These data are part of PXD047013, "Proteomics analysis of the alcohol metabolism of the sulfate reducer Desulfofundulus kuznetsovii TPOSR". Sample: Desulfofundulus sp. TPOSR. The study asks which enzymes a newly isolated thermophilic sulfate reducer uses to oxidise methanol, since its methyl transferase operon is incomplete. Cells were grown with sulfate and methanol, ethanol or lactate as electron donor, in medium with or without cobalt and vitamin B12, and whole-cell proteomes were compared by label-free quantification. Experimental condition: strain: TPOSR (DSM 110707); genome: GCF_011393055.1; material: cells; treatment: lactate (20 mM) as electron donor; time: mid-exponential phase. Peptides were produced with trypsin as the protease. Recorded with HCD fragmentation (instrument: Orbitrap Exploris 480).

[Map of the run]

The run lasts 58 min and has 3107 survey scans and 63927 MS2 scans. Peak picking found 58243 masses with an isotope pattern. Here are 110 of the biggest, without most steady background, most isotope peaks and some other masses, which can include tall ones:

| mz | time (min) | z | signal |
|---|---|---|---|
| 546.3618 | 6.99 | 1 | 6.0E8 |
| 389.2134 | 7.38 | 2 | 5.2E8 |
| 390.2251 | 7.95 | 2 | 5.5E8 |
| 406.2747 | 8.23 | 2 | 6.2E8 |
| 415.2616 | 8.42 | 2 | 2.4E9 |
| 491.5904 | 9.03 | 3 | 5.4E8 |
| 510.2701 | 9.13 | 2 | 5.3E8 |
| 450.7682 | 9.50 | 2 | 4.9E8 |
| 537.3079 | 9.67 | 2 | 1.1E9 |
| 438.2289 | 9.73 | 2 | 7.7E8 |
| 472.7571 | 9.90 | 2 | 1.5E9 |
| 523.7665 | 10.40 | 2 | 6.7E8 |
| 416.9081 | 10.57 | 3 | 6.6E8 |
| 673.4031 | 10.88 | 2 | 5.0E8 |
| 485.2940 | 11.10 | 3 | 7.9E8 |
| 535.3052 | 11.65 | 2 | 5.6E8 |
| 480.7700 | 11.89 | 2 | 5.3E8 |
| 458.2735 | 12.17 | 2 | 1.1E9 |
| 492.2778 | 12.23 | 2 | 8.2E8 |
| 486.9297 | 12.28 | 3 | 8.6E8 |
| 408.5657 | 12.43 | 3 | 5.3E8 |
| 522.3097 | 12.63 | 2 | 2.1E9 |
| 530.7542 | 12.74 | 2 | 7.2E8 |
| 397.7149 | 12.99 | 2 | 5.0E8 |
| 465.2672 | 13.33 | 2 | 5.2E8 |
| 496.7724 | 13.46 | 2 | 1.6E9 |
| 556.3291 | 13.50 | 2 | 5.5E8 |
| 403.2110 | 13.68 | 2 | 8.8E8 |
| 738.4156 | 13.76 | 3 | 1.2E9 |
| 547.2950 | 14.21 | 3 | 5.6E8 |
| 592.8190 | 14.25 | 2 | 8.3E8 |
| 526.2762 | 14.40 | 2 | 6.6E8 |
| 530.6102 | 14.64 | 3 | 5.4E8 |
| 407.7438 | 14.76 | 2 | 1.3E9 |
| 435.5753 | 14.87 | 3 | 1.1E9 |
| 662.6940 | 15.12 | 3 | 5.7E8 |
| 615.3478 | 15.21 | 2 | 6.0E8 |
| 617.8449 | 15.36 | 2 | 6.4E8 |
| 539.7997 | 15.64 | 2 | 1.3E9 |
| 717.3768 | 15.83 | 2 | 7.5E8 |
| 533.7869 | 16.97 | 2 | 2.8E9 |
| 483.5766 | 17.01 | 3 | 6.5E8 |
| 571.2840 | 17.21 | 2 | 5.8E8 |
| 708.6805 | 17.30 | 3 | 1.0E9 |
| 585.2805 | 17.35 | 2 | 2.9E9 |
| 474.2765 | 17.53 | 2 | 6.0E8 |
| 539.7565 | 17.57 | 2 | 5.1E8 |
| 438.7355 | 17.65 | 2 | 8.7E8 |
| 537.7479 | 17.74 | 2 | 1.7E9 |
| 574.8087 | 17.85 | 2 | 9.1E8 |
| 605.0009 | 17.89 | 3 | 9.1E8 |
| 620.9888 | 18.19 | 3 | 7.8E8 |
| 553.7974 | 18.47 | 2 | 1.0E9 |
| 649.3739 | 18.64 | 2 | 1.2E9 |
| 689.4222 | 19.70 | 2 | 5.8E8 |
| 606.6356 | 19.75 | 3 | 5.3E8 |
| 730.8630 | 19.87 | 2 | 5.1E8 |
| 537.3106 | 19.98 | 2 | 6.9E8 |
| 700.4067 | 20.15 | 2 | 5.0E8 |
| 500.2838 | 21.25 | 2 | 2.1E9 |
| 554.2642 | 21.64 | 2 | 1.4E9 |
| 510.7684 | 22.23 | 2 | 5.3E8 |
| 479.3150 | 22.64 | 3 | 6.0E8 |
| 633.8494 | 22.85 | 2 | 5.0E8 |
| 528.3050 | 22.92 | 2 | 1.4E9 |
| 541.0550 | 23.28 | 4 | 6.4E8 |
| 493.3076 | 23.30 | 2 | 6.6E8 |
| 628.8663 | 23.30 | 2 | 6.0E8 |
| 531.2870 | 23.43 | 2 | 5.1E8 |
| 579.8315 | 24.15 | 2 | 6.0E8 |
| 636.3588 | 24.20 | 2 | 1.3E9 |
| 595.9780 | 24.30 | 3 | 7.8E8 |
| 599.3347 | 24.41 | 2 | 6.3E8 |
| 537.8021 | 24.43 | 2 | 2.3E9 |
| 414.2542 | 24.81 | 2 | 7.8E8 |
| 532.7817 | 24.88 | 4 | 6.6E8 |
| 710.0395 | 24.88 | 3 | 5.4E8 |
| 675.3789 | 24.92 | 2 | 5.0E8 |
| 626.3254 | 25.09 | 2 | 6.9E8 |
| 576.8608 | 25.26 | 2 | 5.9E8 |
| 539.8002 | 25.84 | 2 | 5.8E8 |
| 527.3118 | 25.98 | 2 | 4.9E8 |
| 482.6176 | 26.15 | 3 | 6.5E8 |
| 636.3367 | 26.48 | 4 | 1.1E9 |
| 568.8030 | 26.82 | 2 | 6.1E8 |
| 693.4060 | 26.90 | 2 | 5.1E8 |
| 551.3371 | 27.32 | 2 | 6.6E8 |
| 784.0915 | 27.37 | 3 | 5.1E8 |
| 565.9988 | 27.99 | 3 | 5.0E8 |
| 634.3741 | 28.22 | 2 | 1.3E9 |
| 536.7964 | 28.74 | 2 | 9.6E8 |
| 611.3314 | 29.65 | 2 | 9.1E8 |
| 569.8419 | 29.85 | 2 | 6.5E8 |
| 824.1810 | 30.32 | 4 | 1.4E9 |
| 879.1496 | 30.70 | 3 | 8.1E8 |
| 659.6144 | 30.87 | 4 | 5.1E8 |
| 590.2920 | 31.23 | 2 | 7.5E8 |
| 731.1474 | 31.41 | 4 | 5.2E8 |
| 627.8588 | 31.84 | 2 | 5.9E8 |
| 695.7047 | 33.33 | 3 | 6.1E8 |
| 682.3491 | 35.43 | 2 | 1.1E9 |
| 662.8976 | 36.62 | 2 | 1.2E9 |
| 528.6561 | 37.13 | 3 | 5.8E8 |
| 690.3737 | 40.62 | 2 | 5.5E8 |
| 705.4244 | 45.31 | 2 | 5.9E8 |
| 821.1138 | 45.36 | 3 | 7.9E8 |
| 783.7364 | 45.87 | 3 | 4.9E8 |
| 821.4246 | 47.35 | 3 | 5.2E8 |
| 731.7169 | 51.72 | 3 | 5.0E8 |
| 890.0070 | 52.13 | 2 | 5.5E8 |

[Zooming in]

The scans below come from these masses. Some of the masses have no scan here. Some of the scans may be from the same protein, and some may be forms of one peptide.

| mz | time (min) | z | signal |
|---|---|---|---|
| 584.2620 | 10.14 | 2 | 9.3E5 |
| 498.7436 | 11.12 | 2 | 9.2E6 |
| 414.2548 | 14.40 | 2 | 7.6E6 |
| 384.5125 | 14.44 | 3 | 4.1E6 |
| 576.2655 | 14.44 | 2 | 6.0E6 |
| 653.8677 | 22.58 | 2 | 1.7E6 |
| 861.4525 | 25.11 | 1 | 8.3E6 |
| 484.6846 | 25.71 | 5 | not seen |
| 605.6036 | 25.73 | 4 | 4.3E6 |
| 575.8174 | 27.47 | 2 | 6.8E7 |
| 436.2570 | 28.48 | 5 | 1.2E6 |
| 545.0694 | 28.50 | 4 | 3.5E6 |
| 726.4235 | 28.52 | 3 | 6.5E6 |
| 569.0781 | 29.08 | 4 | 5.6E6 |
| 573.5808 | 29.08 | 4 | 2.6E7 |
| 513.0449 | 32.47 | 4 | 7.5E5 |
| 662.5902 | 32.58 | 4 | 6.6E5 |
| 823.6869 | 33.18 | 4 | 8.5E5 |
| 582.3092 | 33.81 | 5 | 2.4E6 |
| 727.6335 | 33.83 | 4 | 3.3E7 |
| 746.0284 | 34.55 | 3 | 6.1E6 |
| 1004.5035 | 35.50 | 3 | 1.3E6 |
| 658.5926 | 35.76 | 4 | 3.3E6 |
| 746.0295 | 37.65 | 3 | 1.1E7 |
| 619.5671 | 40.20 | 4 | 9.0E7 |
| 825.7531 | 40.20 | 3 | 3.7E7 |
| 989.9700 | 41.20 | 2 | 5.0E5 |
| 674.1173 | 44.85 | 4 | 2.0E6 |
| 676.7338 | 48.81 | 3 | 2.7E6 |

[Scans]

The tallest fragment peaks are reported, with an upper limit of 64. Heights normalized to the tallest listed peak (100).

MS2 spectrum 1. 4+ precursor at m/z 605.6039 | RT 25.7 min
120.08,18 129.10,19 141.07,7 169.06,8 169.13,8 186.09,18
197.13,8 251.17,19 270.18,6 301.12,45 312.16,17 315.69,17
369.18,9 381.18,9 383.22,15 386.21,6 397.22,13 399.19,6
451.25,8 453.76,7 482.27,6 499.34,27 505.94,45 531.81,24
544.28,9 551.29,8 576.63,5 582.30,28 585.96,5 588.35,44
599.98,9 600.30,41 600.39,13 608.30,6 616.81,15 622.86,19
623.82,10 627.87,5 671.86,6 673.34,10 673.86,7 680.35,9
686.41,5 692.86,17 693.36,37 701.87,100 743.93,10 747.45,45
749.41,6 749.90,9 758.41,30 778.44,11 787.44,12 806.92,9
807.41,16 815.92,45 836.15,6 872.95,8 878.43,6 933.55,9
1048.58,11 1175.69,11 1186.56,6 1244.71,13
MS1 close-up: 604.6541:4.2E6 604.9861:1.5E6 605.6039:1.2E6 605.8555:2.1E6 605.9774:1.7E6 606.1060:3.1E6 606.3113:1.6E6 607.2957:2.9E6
Ranking:
  NKKGDHIIGVIPVDSVFTPVRK (confidence 0.99)
Source protein: DNA-directed RNA polymerase subunit alpha (rpoA, A0A1M6GAI9, Desulfofundulus thermosubterraneus)
What each peak is:
- 747.45: y6
- 588.35: b11^2
- 499.34: y4
- 531.81: b10^2
- 622.86: y11^2
- 129.10: y1-18
- 120.08: imm(F)
- 312.16: int. PVD
- 383.22: y10^3
- 397.22: b7^2
- 600.39: y5
- 1244.71: y11
- 787.44: b15^2
- 778.44: b15-18^2
- 1175.69: b11
- 1048.58: y9
- 743.93: b14^2
- 680.35: b6
- 933.55: y8
- 453.76: b8^2
- 399.19: int. PVDS
- 482.27: b9^2
- 270.18: int. IGV
- 627.87: b12-18^2
- 686.41: b13^2

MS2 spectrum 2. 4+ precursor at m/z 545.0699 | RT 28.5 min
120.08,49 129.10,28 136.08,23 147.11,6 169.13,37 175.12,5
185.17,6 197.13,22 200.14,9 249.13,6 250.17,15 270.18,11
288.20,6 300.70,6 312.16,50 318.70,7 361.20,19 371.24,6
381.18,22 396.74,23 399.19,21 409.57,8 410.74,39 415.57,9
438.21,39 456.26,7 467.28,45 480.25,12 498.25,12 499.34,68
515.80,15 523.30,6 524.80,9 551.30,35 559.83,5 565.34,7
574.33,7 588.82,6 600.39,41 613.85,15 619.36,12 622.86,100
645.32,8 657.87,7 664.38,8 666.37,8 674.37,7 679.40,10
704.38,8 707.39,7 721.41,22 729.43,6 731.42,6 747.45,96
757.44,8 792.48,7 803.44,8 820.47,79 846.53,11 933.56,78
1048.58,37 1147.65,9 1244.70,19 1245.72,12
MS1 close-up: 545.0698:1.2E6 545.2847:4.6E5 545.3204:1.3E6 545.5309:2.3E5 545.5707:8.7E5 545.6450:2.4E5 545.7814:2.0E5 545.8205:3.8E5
Relative to scan 1, the neutral mass is about 242.14 Da lighter. Shared peaks include that scan's y4, y5, y6 and y9. Moved by the same mass, divided by the ion's charge: that scan's b6 to 438.21 (b4 here), b9^2 to 361.20 (b7^2 here), b10^2 to 410.74 (b8^2 here), b11 to 933.56 (b9 here), b11^2 to 467.28 (b9^2 here).
Ranking:
  KGDHIIGVIPVDSVFTPVRK (confidence 0.99)
Source protein: DNA-directed RNA polymerase subunit alpha (rpoA, A0A1M6GAI9, Desulfofundulus thermosubterraneus)
What each peak is:
- 622.86: b12^2
- 747.45: y6
- 820.47: b8
- 933.56: b9
- 499.34: y4
- 312.16: int. PVD
- 120.08: imm(F)
- 467.28: b9^2
- 600.39: y5
- 438.21: b4
- 410.74: b8^2
- 1048.58: y9
- 169.13: int. PV-28
- 551.30: b5
- 129.10: y1-18
- 197.13: int. PV
- 721.41: b7
- 399.19: int. PVDS
- 1244.70: b12
- 361.20: b7^2
- 613.85: b12-18^2
- 250.17: y4^2
- 515.80: b10^2
- 498.25: int. PVDSV
- 846.53: y7
- 270.18: int. IGV
- 679.40: y12^2
- 415.57: b12^3
- 1147.65: y10
- 524.80: y9^2
- 645.32: int. PVDSVF
- 757.44: y14^2
- 666.37: b13^2
- 803.44: b8-17
- 704.38: b7-17
- 664.38: b6
- 565.34: b11^2
- 707.39: b14-17^2
- 657.87: b13-17^2
- 574.33: y10^2
- 249.13: int. FT
- 523.30: a5
- 300.70: y5^2
- 729.43: y6-18
- 147.11: y1

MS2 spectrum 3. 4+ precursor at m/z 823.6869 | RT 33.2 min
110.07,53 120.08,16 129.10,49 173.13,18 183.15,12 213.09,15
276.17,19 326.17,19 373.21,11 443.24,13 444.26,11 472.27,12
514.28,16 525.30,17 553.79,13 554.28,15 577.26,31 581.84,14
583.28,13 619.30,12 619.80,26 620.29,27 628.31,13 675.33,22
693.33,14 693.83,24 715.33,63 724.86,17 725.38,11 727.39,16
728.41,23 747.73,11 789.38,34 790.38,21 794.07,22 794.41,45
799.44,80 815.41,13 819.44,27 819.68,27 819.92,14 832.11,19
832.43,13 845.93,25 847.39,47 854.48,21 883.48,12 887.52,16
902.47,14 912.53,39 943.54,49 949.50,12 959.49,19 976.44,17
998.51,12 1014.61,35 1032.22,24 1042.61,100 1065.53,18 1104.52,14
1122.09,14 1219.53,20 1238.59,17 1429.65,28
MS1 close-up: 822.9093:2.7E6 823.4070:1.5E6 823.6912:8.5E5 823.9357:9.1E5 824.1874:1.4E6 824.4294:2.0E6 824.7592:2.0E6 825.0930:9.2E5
Ranking:
  EVRAGDIIHDQDVEILNPDLHIATLAPNGR (confidence 0.99)
Source protein: DNA-directed RNA polymerase subunit alpha (rpoA, A0A1M6GAI9, Desulfofundulus thermosubterraneus)
What each peak is:
- 799.44: y8
- 110.07: imm(H)
- 794.41: b21^3+i
- 912.53: y9
- 789.38: b14^2
- 819.44: prec-17^4
- 845.93: b15^2
- 728.41: y7
- 675.33: b12^2
- 794.07: b21^3
- 854.48: b8
- 326.17: int. PDL
- 959.49: b17^2
- 1065.53: b19^2
- 724.86: b13^2
- 525.30: y10^2
- 514.28: y5
- 581.84: y11^2
- 902.47: b16^2
- 628.31: b6
- 553.79: b10^2
- 443.24: y4

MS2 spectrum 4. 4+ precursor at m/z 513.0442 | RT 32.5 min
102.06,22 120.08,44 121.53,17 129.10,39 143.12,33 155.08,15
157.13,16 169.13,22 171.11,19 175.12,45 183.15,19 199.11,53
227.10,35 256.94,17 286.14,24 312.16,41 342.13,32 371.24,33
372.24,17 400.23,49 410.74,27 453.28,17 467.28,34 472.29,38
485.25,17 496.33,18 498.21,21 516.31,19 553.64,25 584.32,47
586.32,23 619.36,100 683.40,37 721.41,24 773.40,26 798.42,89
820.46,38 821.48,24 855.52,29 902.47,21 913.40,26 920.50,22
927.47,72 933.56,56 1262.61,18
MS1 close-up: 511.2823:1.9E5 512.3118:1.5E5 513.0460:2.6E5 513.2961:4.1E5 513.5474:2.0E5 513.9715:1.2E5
Compared with scan 2, this peptide measures about 128.10 Da lighter. Shared peaks include that scan's b7, b8, b8^2, b9 and b9^2. Shifted by that mass: scan 2's y5 to 472.29 (y4 here), y6 to 619.36 (y5 here).
Ranking:
  KGDHIIGVIPVDSVFTPVR (confidence 0.90)
Source protein: DNA-directed RNA polymerase subunit alpha (rpoA, A0A1M6GAI9, Desulfofundulus thermosubterraneus)
What each peak is:
- 619.36: y5
- 933.56: b9
- 175.12: y1
- 120.08: imm(F)
- 312.16: int. PVD
- 472.29: y4
- 820.46: b8
- 467.28: b9^2
- 371.24: y3
- 410.74: b8^2
- 721.41: b7
- 920.50: y8
- 902.47: y8-18

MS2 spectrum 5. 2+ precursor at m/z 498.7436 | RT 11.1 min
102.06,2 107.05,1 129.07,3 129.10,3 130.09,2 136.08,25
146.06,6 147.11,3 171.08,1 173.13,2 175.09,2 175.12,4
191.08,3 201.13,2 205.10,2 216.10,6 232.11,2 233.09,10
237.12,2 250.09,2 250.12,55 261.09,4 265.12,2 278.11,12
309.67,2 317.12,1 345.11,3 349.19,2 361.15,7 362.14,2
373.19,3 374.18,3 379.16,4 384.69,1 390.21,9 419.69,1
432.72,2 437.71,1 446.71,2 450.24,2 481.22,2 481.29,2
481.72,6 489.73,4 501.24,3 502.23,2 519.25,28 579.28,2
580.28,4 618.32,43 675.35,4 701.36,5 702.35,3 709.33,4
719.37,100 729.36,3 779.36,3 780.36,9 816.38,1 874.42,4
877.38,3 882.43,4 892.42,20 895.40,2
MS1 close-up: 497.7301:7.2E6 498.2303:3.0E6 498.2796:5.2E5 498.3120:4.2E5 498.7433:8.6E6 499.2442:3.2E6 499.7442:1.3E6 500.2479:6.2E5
Ranking:
  NYTVENTR (confidence 0.99)
Source protein: DNA-directed RNA polymerase subunit alpha (rpoA, A0A1M6GAI9, Desulfofundulus thermosubterraneus)
What each peak is:
- 719.37: y6
- 250.12: a2
- 618.32: y5
- 519.25: y4
- 136.08: imm(Y)
- 278.11: b2
- 390.21: y3
- 361.15: b3-18
- 216.10: int. NT
- 701.36: y6-18
- 175.12: y1
- 379.16: b3
- 882.43: y7
- 489.73: prec-18^2
- 261.09: b2-17
- 373.19: y3-17
- 501.24: y4-18
- 362.14: b3-17
- 173.13: int. TV-28
- 309.67: y5^2
- 265.12: int. YT
- 432.72: y7-18^2
- 237.12: int. YT-28
- 102.06: imm(E)
- 201.13: int. TV

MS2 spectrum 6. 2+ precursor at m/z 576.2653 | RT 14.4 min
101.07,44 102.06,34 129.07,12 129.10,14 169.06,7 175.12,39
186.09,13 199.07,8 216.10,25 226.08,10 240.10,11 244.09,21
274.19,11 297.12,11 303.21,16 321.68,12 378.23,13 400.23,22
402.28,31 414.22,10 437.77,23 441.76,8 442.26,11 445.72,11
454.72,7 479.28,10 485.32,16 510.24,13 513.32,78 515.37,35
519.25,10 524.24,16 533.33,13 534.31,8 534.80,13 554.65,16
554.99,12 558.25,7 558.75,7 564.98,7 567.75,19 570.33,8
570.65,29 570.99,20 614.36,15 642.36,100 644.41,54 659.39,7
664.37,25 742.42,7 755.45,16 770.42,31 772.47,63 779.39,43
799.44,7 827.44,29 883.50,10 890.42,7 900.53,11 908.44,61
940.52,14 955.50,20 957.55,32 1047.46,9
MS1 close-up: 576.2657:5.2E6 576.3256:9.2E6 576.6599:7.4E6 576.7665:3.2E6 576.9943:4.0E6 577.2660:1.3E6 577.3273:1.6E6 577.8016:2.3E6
Ranking:
  NEEDMMKVR (confidence 0.99)
Source protein: DNA-directed RNA polymerase subunit alpha (rpoA, A0A1M6GAI9, Desulfofundulus thermosubterraneus)
What each peak is:
- 908.44: y7
- 779.39: y6
- 175.12: y1
- 102.06: imm(E)
- 402.28: y3
- 216.10: a2
- 664.37: y5
- 244.09: b2
- 567.75: prec-17^2
- 510.24: y8-18^2
- 533.33: y4
- 445.72: y7-18^2
- 274.19: y2
- 519.25: y8^2
- 226.08: b2-18
- 890.42: y7-18
- 454.72: y7^2
Apparently also in the isolation window: RVSGLEQGQQELVKR [z=3] - y2 303.21, b4 400.23, b5 513.32, y4 515.37, b6 642.36, y5 644.41, b7 770.42, y6 772.47, b8 827.44, y7 900.53, b9 955.50, y8 957.55

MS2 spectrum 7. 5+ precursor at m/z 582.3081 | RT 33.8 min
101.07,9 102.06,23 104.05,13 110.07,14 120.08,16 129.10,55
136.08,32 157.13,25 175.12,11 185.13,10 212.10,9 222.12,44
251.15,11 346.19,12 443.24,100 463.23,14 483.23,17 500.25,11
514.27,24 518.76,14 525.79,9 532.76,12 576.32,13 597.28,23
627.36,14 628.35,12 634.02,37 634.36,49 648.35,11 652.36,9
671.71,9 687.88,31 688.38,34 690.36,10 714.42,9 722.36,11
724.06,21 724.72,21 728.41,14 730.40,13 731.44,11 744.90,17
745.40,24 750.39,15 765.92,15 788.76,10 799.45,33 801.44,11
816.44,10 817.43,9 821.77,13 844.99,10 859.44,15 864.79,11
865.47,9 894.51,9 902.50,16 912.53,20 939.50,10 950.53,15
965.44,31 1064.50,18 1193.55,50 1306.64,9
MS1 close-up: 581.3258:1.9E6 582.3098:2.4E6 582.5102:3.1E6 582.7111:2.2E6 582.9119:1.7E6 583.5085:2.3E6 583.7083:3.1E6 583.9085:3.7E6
Against scan 3, this peptide measures about 384.21 Da lighter. The peaks in common include scan 3's y4, y5, y7, y8 and y9. Moved by the same mass, divided by the ion's charge: scan 3's b12^2 to 483.23 (b9^2 here), b13^2 to 532.76 (b10^2 here), b14^2 to 597.28 (b11^2 here).
Ranking:
  AGDIIHDQDVEILNPDLHIATLAPNGR (confidence 0.99)
Source protein: DNA-directed RNA polymerase subunit alpha (rpoA, A0A1M6GAI9, Desulfofundulus thermosubterraneus)
What each peak is:
- 443.24: y4
- 1193.55: b11
- 222.12: y4^2
- 688.38: y13^2+i
- 799.45: y8
- 687.88: y13^2
- 965.44: b9
- 157.13: int. IA-28
- 514.27: y5
- 745.40: y14^2+i
- 597.28: b11^2
- 102.06: imm(E)
- 912.53: y9
- 1064.50: b10
- 744.90: y14^2
- 483.23: b9^2
- 627.36: y6
- 463.23: int. PDLH
- 110.07: imm(H)
- 728.41: y7
- 576.32: int. PDLHI
- 346.19: y3
- 532.76: b10^2
- 722.36: b7
- 801.44: y15^2
- 648.35: y18^3
- 251.15: int. IH
- 175.12: y1
- 185.13: int. IA
- 101.07: a2
- 212.10: int. NP
- 1306.64: b12
- 894.51: y9-18

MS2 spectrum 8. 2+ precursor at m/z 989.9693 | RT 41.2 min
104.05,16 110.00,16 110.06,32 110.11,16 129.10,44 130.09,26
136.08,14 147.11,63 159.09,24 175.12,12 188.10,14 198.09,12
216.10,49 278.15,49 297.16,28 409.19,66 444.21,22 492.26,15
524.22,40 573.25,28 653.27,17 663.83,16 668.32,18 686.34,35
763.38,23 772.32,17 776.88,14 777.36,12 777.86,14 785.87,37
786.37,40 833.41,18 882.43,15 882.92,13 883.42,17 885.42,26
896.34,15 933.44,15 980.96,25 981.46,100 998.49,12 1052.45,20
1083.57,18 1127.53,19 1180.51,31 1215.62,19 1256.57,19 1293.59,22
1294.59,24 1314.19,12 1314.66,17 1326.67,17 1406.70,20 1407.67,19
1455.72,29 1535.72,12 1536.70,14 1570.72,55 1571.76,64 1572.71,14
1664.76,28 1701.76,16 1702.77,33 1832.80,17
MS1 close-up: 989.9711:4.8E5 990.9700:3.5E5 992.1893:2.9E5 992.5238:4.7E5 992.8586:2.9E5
Ranking:
  NTVEELIQRNEEDMMK (confidence 0.99)
Source protein: DNA-directed RNA polymerase subunit alpha (rpoA, A0A1M6GAI9, Desulfofundulus thermosubterraneus)
What each peak is:
- 981.46: prec-17^2
- 409.19: y3
- 147.11: y1
- 1570.72: b13
- 278.15: y2
- 216.10: b2
- 129.10: y1-18
- 786.37: b13^2+i
- 524.22: y4
- 785.87: b13^2
- 686.34: b6
- 1702.77: b14+i
- 1180.51: y9
- 1455.72: b12
- 573.25: b5
- 1664.76: y13
- 297.16: b3-18
- 130.09: y1-17
- 980.96: prec-18^2
- 1294.59: y10+i
- 1293.59: y10
- 444.21: b4
- 1406.70: y11
- 1052.45: y8
- 668.32: b6-18
- 1083.57: b9
- 653.27: y5
- 1832.80: b15
- 1326.67: b11
- 104.05: imm(M)
- 1701.76: b14
- 663.83: b11^2
- 896.34: y7
- 882.43: y14^2
- 188.10: a2
- 776.88: b13-18^2
- 1535.72: y12
- 198.09: b2-18
- 777.36: b13-17^2

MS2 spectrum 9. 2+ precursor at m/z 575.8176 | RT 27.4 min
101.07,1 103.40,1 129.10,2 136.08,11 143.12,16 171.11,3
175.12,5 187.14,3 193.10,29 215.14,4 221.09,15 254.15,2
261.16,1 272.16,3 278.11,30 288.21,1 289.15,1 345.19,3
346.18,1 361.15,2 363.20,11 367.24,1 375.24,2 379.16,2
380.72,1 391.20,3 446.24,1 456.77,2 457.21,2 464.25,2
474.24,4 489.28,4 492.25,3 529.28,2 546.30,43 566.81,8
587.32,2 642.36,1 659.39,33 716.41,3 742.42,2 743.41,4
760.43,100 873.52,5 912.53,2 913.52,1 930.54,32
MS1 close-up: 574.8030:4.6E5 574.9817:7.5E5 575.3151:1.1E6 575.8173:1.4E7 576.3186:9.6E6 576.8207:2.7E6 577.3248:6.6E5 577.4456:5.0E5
Ranking:
  GYGITLGNSLR (confidence 0.99)
Source protein: DNA-directed RNA polymerase subunit alpha (rpoA, A0A1M6GAI9, Desulfofundulus thermosubterraneus)
What each peak is:
- 760.43: y7
- 546.30: y5
- 659.39: y6
- 930.54: y9
- 278.11: b3
- 193.10: a2
- 143.12: int. GI-28
- 221.09: b2
- 363.20: a4
- 136.08: imm(Y)
- 566.81: prec-18^2
- 873.52: y8
- 175.12: y1
- 215.14: int. IT
- 743.41: y7-17
- 474.24: b5-18
- 489.28: y4
- 272.16: int. GIT
- 492.25: b5
- 171.11: int. GI
- 391.20: b4
- 187.14: int. IT-28
- 254.15: int. GIT-18
- 529.28: y5-17
- 742.42: y7-18
- 456.77: y9-18^2
- 587.32: b6-18
- 375.24: y3
- 912.53: y9-18
- 913.52: y9-17
- 288.21: y2
- 380.72: y7^2
- 642.36: y6-17

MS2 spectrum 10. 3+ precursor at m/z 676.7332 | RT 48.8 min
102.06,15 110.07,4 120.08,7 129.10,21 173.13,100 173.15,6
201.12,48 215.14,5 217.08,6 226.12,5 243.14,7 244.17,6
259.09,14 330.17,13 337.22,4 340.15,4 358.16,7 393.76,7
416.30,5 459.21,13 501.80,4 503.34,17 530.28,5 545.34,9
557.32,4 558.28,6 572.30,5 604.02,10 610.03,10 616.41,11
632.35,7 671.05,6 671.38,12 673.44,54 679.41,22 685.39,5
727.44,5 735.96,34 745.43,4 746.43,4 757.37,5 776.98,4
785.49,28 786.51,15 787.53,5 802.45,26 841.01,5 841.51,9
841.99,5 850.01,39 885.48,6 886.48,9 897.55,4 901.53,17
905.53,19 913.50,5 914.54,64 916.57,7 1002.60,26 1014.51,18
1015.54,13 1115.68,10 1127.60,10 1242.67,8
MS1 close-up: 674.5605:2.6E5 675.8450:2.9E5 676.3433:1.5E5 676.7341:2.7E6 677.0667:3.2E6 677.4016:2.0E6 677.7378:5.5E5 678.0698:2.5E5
Ranking:
  SLEEVINKLSELGLSLRK (confidence 0.99)
Source protein: DNA-directed RNA polymerase subunit alpha (rpoA, A0A1M6GAI9, Desulfofundulus thermosubterraneus)
What each peak is:
- 173.13: a2
- 914.54: y16^2
- 673.44: y6
- 201.12: b2
- 850.01: y15^2
- 735.96: y13^2
- 785.49: y14^2
- 1002.60: y9
- 679.41: y12^2
- 129.10: y1-18
- 905.53: y16-18^2
- 503.34: y4
- 786.51: y7
- 102.06: imm(E)
- 259.09: int. EE
- 459.21: b4
- 330.17: b3
- 616.41: y5
- 1115.68: y10
- 610.03: y16^3
- 841.51: y15-17^2
- 1242.67: b11
- 393.76: y7^2
- 243.14: int. NK
- 358.16: int. EEV
- 558.28: b5
- 671.05: prec-17^3
- 217.08: int. SE
- 913.50: b8
- 727.44: y13-17^2
- 530.28: a5
- 841.01: y15-18^2
- 416.30: y3
- 340.15: int. EEV-18
- 337.22: y6^2
- 557.32: b10^2
- 776.98: y14-17^2
- 501.80: y9^2
- 897.55: y8-18

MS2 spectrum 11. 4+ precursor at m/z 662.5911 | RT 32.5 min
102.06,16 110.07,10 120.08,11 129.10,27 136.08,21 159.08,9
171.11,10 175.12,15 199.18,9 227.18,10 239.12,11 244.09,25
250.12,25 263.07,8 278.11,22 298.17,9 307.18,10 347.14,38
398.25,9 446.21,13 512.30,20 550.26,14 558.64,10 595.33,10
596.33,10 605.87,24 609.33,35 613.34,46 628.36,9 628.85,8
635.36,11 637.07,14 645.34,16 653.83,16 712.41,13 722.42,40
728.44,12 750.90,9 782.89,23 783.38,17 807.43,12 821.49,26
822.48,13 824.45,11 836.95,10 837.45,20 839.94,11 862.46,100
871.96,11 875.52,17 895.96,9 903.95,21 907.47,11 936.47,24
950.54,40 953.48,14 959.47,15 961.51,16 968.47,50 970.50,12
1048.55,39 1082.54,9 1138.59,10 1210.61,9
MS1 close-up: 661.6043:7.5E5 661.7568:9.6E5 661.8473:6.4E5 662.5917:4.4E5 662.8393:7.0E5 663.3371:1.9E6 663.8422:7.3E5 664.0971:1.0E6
Ranking:
  RAGINTVEELIQRNEEDM(+15.99)MKVR (confidence 0.50)
  RAGINTVEELIQRNEEDMM(+15.99)KVR (confidence 0.40)
Too few site-determining ions to place the modification firmly.
Source protein: DNA-directed RNA polymerase subunit alpha (rpoA, A0A1M6GAI9, Desulfofundulus thermosubterraneus)
What each peak is (best match):
- 862.46: b15^2
- 968.47: y15^2
- 613.34: b6
- 936.47: y15-64^2
- 782.89: y12^2
- 903.95: y14^2
- 512.30: b5
- 102.06: imm(E)
- 175.12: y1
- 959.47: y15-18^2
- 953.48: b9-17
- 712.41: b7
- 970.50: b9
- 595.33: b6-18
- 307.18: b6^2
- 298.17: b6-18^2
- 1210.61: y20^2
- 398.25: b4

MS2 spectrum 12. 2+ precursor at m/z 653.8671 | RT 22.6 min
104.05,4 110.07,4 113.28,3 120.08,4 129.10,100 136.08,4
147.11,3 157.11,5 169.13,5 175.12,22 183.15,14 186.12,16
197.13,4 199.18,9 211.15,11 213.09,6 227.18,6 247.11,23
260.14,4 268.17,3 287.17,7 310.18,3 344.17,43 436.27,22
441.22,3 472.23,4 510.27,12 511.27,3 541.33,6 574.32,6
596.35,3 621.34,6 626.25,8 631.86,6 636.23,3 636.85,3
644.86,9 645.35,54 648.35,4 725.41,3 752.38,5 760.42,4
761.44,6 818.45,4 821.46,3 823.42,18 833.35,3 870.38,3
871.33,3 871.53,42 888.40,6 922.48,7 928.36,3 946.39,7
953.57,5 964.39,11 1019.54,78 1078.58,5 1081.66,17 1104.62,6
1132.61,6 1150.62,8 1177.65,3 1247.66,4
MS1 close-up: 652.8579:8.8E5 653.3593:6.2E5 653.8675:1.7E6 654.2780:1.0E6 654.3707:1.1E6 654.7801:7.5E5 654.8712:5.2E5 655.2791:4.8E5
Compared with scan 9, the neutral mass is about 156.10 Da heavier. Recurring here: scan 9's y1 and y7. Moved by the same mass: scan 9's b5 to 648.35 (b6 here).
Ranking:
  RGYGITLGNSLR (confidence 0.99)
Source protein: DNA-directed RNA polymerase subunit alpha (rpoA, A0A1M6GAI9, Desulfofundulus thermosubterraneus)
What each peak is:
- 1019.54: b10
- 645.35: prec-17^2
- 175.12: y1
- 510.27: b10^2
- 644.86: prec-18^2
- 1150.62: y11
- 761.44: b7
- 1132.61: b11
- 1104.62: a11
- 157.11: y1-18
- 818.45: b8
- 648.35: b6
- 136.08: imm(Y)
- 760.42: y7

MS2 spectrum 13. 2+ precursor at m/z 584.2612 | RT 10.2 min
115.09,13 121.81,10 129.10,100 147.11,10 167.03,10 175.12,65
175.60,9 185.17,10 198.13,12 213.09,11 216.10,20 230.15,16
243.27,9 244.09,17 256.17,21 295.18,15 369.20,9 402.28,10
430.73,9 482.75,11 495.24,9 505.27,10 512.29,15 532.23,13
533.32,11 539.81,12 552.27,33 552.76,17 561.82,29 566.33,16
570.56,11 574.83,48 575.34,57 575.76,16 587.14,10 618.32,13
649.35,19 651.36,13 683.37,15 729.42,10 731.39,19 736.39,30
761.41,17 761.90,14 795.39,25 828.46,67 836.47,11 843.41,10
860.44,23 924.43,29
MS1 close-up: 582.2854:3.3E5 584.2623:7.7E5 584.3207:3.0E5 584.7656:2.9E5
Relative to scan 6, this peptide measures about 15.99 Da heavier. The peaks in common include that scan's b2, y1, y3 and y4. Shifted by that mass: scan 6's y6 to 795.39, y7 to 924.43.
Ranking:
  NEEDM(+15.99)MKVR (confidence 0.90)
  NEEDMM(+15.99)KVR (confidence 0.05)
Too few site-determining ions to place the modification firmly.
Source protein: DNA-directed RNA polymerase subunit alpha (rpoA, A0A1M6GAI9, Desulfofundulus thermosubterraneus)
What each peak is (best match):
- 175.12: y1
- 924.43: y7
- 795.39: y6
- 216.10: a2
- 731.39: y6-64
- 244.09: b2
- 533.32: y4
- 402.28: y3

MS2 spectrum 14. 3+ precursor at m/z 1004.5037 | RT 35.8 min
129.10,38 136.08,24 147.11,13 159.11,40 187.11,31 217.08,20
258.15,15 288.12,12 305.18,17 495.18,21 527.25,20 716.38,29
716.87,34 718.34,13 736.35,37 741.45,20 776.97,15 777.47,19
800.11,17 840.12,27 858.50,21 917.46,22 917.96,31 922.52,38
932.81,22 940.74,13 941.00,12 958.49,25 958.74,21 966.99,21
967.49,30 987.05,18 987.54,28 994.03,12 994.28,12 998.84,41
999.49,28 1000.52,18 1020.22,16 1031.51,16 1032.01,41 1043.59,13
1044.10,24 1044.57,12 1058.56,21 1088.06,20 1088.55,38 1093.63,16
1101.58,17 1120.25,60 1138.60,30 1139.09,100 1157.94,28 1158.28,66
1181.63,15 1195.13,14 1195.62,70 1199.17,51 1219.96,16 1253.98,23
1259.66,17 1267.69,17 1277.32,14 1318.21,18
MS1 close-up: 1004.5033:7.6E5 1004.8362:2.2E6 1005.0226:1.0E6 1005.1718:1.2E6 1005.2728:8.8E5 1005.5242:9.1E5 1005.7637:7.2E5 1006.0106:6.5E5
Ranking:
  TDYDKLTLEVWTDGSIRPDEATSLSAK (confidence 0.90)
Source protein: DNA-directed RNA polymerase subunit alpha (rpoA, A0A1M6GAI9, Desulfofundulus thermosubterraneus)
What each peak is:
- 998.84: prec-17^3
- 129.10: y1-18
- 736.35: b6
- 917.96: y17^2+i
- 967.49: y18^2+i
- 716.38: y14^2
- 136.08: imm(Y)
- 917.46: y17^2
- 966.99: y18^2
- 495.18: b4
- 1088.06: y20^2
- 217.08: b2
- 305.18: y3
- 1031.51: y19^2
- 1195.13: y22^2
- 147.11: y1
- 718.34: b6-18

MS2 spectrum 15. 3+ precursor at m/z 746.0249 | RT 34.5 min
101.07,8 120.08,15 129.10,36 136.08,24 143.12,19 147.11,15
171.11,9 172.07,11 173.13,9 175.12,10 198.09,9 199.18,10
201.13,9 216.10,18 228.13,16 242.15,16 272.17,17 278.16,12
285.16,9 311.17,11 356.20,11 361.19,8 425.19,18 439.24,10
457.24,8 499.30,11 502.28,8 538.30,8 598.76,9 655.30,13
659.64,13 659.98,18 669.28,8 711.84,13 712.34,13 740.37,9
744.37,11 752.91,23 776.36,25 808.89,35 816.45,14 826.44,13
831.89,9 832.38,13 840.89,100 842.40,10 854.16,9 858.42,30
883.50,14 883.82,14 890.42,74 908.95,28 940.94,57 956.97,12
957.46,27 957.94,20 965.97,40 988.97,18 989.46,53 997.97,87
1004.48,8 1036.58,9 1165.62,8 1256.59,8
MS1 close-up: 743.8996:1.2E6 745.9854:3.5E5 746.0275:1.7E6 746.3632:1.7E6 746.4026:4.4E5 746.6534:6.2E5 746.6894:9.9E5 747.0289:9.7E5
Ranking:
  AGINTVEELIQRNEEDM(+15.99)MK (confidence 0.90)
  AGINTVEELIQRNEEDMM(+15.99)K (confidence 0.10)
Too few site-determining ions to place the modification firmly.
Source protein: DNA-directed RNA polymerase subunit alpha (rpoA, A0A1M6GAI9, Desulfofundulus thermosubterraneus)
What each peak is (best match):
- 840.89: y13^2
- 997.97: y16^2
- 890.42: y14^2
- 940.94: y15^2
- 989.46: y16-17^2
- 965.97: y16-64^2
- 129.10: y1-18
- 808.89: y13-64^2
- 858.42: y14-64^2
- 908.95: y15-64^2
- 776.36: y12^2
- 143.12: int. GI-28
- 425.19: y3
- 988.97: y16-18^2
- 216.10: int. NT
- 242.15: b3
- 228.13: int. IN
- 147.11: y1
- 655.30: y10^2
- 712.34: y11^2+i
- 832.38: y13-17^2
- 711.84: y11^2
- 278.16: y2
- 356.20: b4
- 744.37: y12-64^2
- 439.24: b5-18
- 173.13: int. TV-28
- 201.13: int. TV
- 198.09: int. NT-18
- 831.89: y13-18^2
- 598.76: y9^2
- 285.16: int. GIN
- 171.11: int. GI
- 101.07: a2
- 457.24: b5
- 361.19: y3-64
- 538.30: b6-18

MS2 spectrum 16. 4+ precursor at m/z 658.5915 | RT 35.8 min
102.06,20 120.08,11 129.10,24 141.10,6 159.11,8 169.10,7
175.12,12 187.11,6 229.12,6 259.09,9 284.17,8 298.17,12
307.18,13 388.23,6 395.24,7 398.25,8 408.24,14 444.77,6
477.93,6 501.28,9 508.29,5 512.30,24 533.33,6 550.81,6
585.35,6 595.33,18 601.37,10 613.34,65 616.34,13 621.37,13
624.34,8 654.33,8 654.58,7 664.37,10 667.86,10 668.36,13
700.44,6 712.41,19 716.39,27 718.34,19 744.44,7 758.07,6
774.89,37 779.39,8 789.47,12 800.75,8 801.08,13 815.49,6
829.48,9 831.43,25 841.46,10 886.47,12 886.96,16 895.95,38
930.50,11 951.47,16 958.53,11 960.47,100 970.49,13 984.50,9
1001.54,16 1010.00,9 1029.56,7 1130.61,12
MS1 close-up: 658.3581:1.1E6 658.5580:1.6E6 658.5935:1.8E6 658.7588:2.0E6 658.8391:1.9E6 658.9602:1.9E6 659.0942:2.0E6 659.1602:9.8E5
Against scan 6, this peptide measures about 1479.82 Da heavier. Recurring here: that scan's y1, y4, y5 and y6.
Ranking:
  RAGINTVEELIQRNEEDMMKVR (confidence 0.99)
Source protein: DNA-directed RNA polymerase subunit alpha (rpoA, A0A1M6GAI9, Desulfofundulus thermosubterraneus)
What each peak is:
- 960.47: y15^2
- 613.34: b6
- 895.95: y14^2
- 774.89: y12^2
- 831.43: y13^2
- 512.30: b5
- 102.06: imm(E)
- 718.34: y11^2
- 712.41: b7
- 595.33: b6-18
- 951.47: y15-18^2
- 970.49: b9
- 307.18: b6^2
- 298.17: b6-18^2
- 175.12: y1
- 664.37: y5
- 841.46: b8
- 984.50: b17^2
- 259.09: int. EE
- 1010.00: y16^2
- 398.25: b4
- 654.33: prec-17^4
- 779.39: y6
- 654.58: prec-17^4+i
- 585.35: a6
- 533.33: y4
- 229.12: int. VE

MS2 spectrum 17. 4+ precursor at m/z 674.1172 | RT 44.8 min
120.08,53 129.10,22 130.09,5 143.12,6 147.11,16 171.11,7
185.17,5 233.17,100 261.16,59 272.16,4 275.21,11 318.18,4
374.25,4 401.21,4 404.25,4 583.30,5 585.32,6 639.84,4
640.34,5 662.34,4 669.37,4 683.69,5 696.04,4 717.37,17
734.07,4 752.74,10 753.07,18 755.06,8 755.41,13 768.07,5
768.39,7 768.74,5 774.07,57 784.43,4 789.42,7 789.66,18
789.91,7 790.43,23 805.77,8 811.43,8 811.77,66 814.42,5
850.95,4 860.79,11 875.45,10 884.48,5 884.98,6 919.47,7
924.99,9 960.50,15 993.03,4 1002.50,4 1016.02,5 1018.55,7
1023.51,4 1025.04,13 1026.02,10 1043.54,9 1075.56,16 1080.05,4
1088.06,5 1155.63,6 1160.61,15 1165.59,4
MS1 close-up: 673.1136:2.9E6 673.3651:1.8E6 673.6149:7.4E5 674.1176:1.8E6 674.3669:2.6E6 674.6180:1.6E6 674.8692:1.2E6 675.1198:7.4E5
Ranking:
  LFIGLTEAVKDVEIM(+15.99)VEKEEEKK (confidence 0.99)
Source protein: DNA-directed RNA polymerase subunit alpha (rpoA, A0A1M6GAI9, Desulfofundulus thermosubterraneus)
What each peak is:
- 233.17: a2
- 811.77: y21^3
- 261.16: b2
- 774.07: y20^3
- 120.08: imm(F)
- 790.43: y6
- 129.10: y1-18
- 717.37: y18^3
- 1075.56: y18^2
- 147.11: y1
- 1160.61: y20^2
- 960.50: y16^2
- 1025.04: y17^2
- 860.79: y22^3
- 275.21: y2
- 875.45: y14^2
- 924.99: y15^2
- 755.06: y19^3
- 1018.55: y8
- 171.11: int. IG
- 919.47: y7
- 143.12: int. IG-28
- 130.09: y1-17
- 583.30: y9^2
- 640.34: y10^2+i
- 1016.02: y17-18^2
- 683.69: y17^3
- 639.84: y10^2
- 374.25: b3
- 1165.59: y9
- 993.03: y17-64^2
- 404.25: y3
- 272.16: int. GLT
- 318.18: int. FIG
- 401.21: int. GLTE
- 662.34: y5

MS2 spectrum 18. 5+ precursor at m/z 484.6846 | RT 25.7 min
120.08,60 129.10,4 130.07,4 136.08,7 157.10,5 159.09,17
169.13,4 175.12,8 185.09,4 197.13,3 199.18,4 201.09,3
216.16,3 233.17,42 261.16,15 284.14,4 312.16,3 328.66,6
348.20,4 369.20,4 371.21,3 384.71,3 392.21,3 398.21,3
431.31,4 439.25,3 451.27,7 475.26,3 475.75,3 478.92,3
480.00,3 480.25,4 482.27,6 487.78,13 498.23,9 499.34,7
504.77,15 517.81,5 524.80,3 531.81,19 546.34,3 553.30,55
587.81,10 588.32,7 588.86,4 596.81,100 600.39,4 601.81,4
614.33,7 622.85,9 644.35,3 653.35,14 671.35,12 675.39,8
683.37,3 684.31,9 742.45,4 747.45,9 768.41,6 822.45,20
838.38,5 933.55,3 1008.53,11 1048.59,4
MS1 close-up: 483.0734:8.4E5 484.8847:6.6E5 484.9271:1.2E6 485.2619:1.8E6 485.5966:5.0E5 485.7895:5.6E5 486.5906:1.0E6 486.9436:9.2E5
The same neutral mass as scan 1, at another charge and at about the same time. Shared peaks include that scan's b9^2, b10^2, y4, y5, y6, y8, y9 and y11^2.
Ranking:
  NKKGDHIIGVIPVDSVFTPVRK (confidence 0.90)
Source protein: DNA-directed RNA polymerase subunit alpha (rpoA, A0A1M6GAI9, Desulfofundulus thermosubterraneus)
What each peak is:
- 120.08: imm(F)
- 531.81: b10^2
- 747.45: y6
- 622.85: y11^2
- 499.34: y4
- 482.27: b9^2
- 129.10: y1-18
- 600.39: y5
- 1048.59: y9
- 524.80: y9^2
- 312.16: int. PVD
- 933.55: y8

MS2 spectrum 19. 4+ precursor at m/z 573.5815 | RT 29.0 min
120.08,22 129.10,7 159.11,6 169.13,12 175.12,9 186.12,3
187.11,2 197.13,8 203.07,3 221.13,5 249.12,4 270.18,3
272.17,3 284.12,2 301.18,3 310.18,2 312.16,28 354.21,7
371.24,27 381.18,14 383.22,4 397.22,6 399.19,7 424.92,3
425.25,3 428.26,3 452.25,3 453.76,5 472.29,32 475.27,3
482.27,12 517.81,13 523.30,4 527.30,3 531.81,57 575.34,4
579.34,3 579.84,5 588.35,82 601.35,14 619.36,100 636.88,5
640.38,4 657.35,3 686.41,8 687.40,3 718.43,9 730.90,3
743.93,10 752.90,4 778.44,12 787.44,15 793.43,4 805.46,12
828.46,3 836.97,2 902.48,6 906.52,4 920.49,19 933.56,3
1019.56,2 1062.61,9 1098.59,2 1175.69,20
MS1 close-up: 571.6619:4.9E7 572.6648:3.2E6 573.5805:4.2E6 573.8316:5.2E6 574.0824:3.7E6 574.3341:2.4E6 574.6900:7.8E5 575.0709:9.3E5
Against scan 1, this peptide measures about 128.09 Da lighter. Recurring here: that scan's b8^2, b9^2, b10^2, b11, b11^2, b13^2, b14^2 and b15^2. Moved by the same mass: scan 1's y5 to 472.29 (y4 here), y6 to 619.36 (y5 here), y8 to 805.46 (y7 here), y9 to 920.49 (y8 here).
Ranking:
  NKKGDHIIGVIPVDSVFTPVR (confidence 0.98)
Source protein: DNA-directed RNA polymerase subunit alpha (rpoA, A0A1M6GAI9, Desulfofundulus thermosubterraneus)
What each peak is:
- 619.36: y5
- 588.35: b11^2
- 531.81: b10^2
- 472.29: y4
- 312.16: int. PVD
- 371.24: b3
- 120.08: imm(F)
- 1175.69: b11
- 920.49: y8
- 787.44: b15^2
- 601.35: y5-18
- 778.44: b15-18^2
- 169.13: int. PV-28
- 482.27: b9^2
- 805.46: y7
- 743.93: b14^2
- 718.43: y6
- 1062.61: b10
- 175.12: y1
- 197.13: int. PV
- 686.41: b13^2
- 354.21: b3-17
- 399.19: int. PVDS
- 397.22: b7^2
- 902.48: y8-18
- 159.11: int. SV-28
- 453.76: b8^2
- 579.84: b11-17^2
- 636.88: b12^2
- 221.13: int. FT-28
- 523.30: b10-17^2
- 249.12: int. FT
- 793.43: b7
- 906.52: b8
- 203.07: int. DS
- 186.12: b3^2
- 428.26: b4
- 301.18: y5-18^2
- 579.34: b11-18^2
- 270.18: int. IGV
- 828.46: b16-17^2
- 424.92: b12^3
- 310.18: y5^2
- 1098.59: y10-18
- 836.97: b16^2
- 187.11: int. SV
- 1019.56: y9

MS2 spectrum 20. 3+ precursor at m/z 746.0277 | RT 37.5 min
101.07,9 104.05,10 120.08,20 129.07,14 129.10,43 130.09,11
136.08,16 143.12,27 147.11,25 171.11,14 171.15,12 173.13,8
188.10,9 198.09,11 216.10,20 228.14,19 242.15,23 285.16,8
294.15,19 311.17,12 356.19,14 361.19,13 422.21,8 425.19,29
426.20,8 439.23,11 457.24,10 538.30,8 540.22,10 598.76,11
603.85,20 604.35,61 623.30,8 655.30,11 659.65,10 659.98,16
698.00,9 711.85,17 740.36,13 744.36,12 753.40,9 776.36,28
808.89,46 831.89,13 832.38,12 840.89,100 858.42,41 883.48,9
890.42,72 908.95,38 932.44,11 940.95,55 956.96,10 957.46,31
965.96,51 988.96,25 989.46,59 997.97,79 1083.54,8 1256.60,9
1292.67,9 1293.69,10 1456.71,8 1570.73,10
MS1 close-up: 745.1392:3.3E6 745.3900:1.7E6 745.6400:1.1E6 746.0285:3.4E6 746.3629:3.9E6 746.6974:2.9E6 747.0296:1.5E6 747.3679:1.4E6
The same precursor as scan 15, but 3 min later. A modification may sit on another residue here, which would move the fragments between the two sites. Recurring here: that scan's y9^2, y10^2, y11^2, y12^2, y13^2, y14^2, y15^2 and y16^2.
Ranking:
  AGINTVEELIQRNEEDMM(+15.99)K (confidence 0.95)
Source protein: DNA-directed RNA polymerase subunit alpha (rpoA, A0A1M6GAI9, Desulfofundulus thermosubterraneus)
What each peak is:
- 840.89: y13^2
- 997.97: y16^2
- 890.42: y14^2
- 989.46: y16-17^2
- 940.95: y15^2
- 965.96: y16-64^2
- 808.89: y13-64^2
- 129.10: y1-18
- 858.42: y14-64^2
- 908.95: y15-64^2
- 425.19: y3
- 776.36: y12^2
- 143.12: int. GI-28
- 988.96: y16-18^2
- 147.11: y1
- 242.15: b3
- 216.10: int. NT
- 228.14: int. IN
- 294.15: y2
- 711.85: y11^2
- 129.07: b2
- 171.11: int. GI
- 356.19: b4
- 831.89: y13-18^2
- 740.36: prec-17^3
- 361.19: y3-64
- 832.38: y13-17^2
- 198.09: int. NT-18
- 932.44: y15-17^2
- 598.76: y9^2
- 439.23: b5-18
- 655.30: y10^2
- 130.09: y1-17
- 457.24: b5
- 104.05: imm(M)
- 540.22: y4
- 188.10: int. NT-28
- 101.07: a2
- 285.16: int. GIN
- 538.30: b6-18
- 623.30: y10-64^2

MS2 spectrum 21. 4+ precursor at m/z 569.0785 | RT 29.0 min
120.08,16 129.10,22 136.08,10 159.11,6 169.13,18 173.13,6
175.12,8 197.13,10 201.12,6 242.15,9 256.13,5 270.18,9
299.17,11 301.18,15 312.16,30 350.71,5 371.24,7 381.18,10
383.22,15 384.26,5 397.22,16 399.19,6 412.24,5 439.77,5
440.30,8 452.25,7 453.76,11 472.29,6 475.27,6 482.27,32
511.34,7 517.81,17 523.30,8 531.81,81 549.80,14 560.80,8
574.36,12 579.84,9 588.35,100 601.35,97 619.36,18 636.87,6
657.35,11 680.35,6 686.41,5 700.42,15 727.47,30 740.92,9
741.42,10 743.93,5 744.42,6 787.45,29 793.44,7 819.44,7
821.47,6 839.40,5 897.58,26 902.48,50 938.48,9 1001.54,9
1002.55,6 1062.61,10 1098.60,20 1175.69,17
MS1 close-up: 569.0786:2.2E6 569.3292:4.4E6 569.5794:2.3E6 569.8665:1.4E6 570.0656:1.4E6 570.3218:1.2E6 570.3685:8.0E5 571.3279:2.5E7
Ranking: no peptide assigned

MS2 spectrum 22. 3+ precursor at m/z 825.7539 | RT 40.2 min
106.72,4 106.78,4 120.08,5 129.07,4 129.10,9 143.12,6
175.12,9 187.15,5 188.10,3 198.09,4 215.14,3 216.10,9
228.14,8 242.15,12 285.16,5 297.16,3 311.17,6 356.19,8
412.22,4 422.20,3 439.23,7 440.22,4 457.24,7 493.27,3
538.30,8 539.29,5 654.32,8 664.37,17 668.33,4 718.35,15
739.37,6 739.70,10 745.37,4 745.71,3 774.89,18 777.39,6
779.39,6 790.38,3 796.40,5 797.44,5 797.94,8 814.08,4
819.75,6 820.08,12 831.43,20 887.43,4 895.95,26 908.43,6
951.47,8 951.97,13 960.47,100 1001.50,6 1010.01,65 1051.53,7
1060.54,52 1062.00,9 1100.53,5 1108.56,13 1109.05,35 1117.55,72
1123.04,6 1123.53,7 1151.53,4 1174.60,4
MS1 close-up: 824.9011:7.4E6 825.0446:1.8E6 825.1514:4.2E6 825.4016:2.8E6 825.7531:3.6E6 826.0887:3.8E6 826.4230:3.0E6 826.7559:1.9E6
Relative to scan 16, the neutral mass is about 156.10 Da lighter. Shared peaks include that scan's y5, y6, y11^2, y12^2, y13^2, y14^2, y15^2 and y16^2. Moved by the same mass: that scan's b4 to 242.15 (b3 here), b5 to 356.19 (b4 here), b6 to 457.24 (b5 here).
Ranking:
  AGINTVEELIQRNEEDMMKVR (confidence 0.99)
Source protein: DNA-directed RNA polymerase subunit alpha (rpoA, A0A1M6GAI9, Desulfofundulus thermosubterraneus)
What each peak is:
- 960.47: y15^2
- 1117.55: y18^2
- 1010.01: y16^2
- 1060.54: y17^2
- 1109.05: y18-17^2
- 895.95: y14^2
- 831.43: y13^2
- 774.89: y12^2
- 664.37: y5
- 718.35: y11^2
- 951.97: y15-17^2
- 242.15: b3
- 820.08: prec-17^3
- 175.12: y1
- 216.10: int. NT
- 951.47: y15-18^2
- 538.30: b6-18
- 228.14: int. IN
- 356.19: b4
- 654.32: y10^2
- 439.23: b5-18
- 457.24: b5
- 1051.53: y17-18^2
- 1001.50: y16-17^2
- 819.75: prec-18^3
- 779.39: y6
- 908.43: y7
- 285.16: int. GIN
- 539.29: b6-17
- 668.33: b7-17
- 440.22: b5-17
- 198.09: int. NT-18
- 887.43: y14-17^2
- 745.37: y18^3
- 129.07: b2
- 1151.53: y9
- 188.10: int. NT-28

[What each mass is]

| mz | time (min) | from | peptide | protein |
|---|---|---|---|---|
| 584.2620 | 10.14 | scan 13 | NEEDM(+15.99)MKVR (site uncertain) | rpoA |
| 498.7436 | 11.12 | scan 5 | NYTVENTR | rpoA |
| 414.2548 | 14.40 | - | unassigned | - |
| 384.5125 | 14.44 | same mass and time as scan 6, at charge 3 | NEEDMMKVR | rpoA |
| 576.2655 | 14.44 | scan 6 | NEEDMMKVR | rpoA |
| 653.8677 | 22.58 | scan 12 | RGYGITLGNSLR | rpoA |
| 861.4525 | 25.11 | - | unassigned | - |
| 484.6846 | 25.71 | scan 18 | NKKGDHIIGVIPVDSVFTPVRK | rpoA |
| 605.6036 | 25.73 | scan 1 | NKKGDHIIGVIPVDSVFTPVRK | rpoA |
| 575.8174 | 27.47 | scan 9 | GYGITLGNSLR | rpoA |
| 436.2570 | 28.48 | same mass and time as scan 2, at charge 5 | KGDHIIGVIPVDSVFTPVRK | rpoA |
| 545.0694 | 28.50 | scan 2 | KGDHIIGVIPVDSVFTPVRK | rpoA |
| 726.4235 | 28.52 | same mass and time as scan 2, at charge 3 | KGDHIIGVIPVDSVFTPVRK | rpoA |
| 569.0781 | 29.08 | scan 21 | unassigned | - |
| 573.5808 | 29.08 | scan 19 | NKKGDHIIGVIPVDSVFTPVR | rpoA |
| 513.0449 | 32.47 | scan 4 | KGDHIIGVIPVDSVFTPVR | rpoA |
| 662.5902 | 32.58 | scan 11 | RAGINTVEELIQRNEEDM(+15.99)MKVR (site uncertain) | rpoA |
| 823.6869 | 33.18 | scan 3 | EVRAGDIIHDQDVEILNPDLHIATLAPNGR | rpoA |
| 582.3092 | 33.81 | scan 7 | AGDIIHDQDVEILNPDLHIATLAPNGR | rpoA |
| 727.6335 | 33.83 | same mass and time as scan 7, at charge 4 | AGDIIHDQDVEILNPDLHIATLAPNGR | rpoA |
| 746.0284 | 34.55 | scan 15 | AGINTVEELIQRNEEDM(+15.99)MK (site uncertain) | rpoA |
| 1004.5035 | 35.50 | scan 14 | TDYDKLTLEVWTDGSIRPDEATSLSAK | rpoA |
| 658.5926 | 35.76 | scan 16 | RAGINTVEELIQRNEEDMMKVR | rpoA |
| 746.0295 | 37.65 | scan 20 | AGINTVEELIQRNEEDMM(+15.99)K | rpoA |
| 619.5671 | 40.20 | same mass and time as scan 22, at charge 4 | AGINTVEELIQRNEEDMMKVR | rpoA |
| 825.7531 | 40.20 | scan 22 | AGINTVEELIQRNEEDMMKVR | rpoA |
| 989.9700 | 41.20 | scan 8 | NTVEELIQRNEEDMMK | rpoA |
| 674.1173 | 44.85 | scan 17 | LFIGLTEAVKDVEIM(+15.99)VEKEEEKK | rpoA |
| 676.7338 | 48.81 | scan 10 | SLEEVINKLSELGLSLRK | rpoA |

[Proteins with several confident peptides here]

- Scans 1, 2, 3, 4, 5, 6, 7, 8, 9, 10, 11, 12, 13, 14, 15, 16, 17, 18, 19, 20 and 22: 17 peptides of DNA-directed RNA polymerase subunit alpha (rpoA, A0A1M6GAI9, Desulfofundulus thermosubterraneus). These scans cover residues 30-41, 106-135, 154-175, 177-184, 189-215, 223-245, 268-289 and 295-312 of its 315 residues.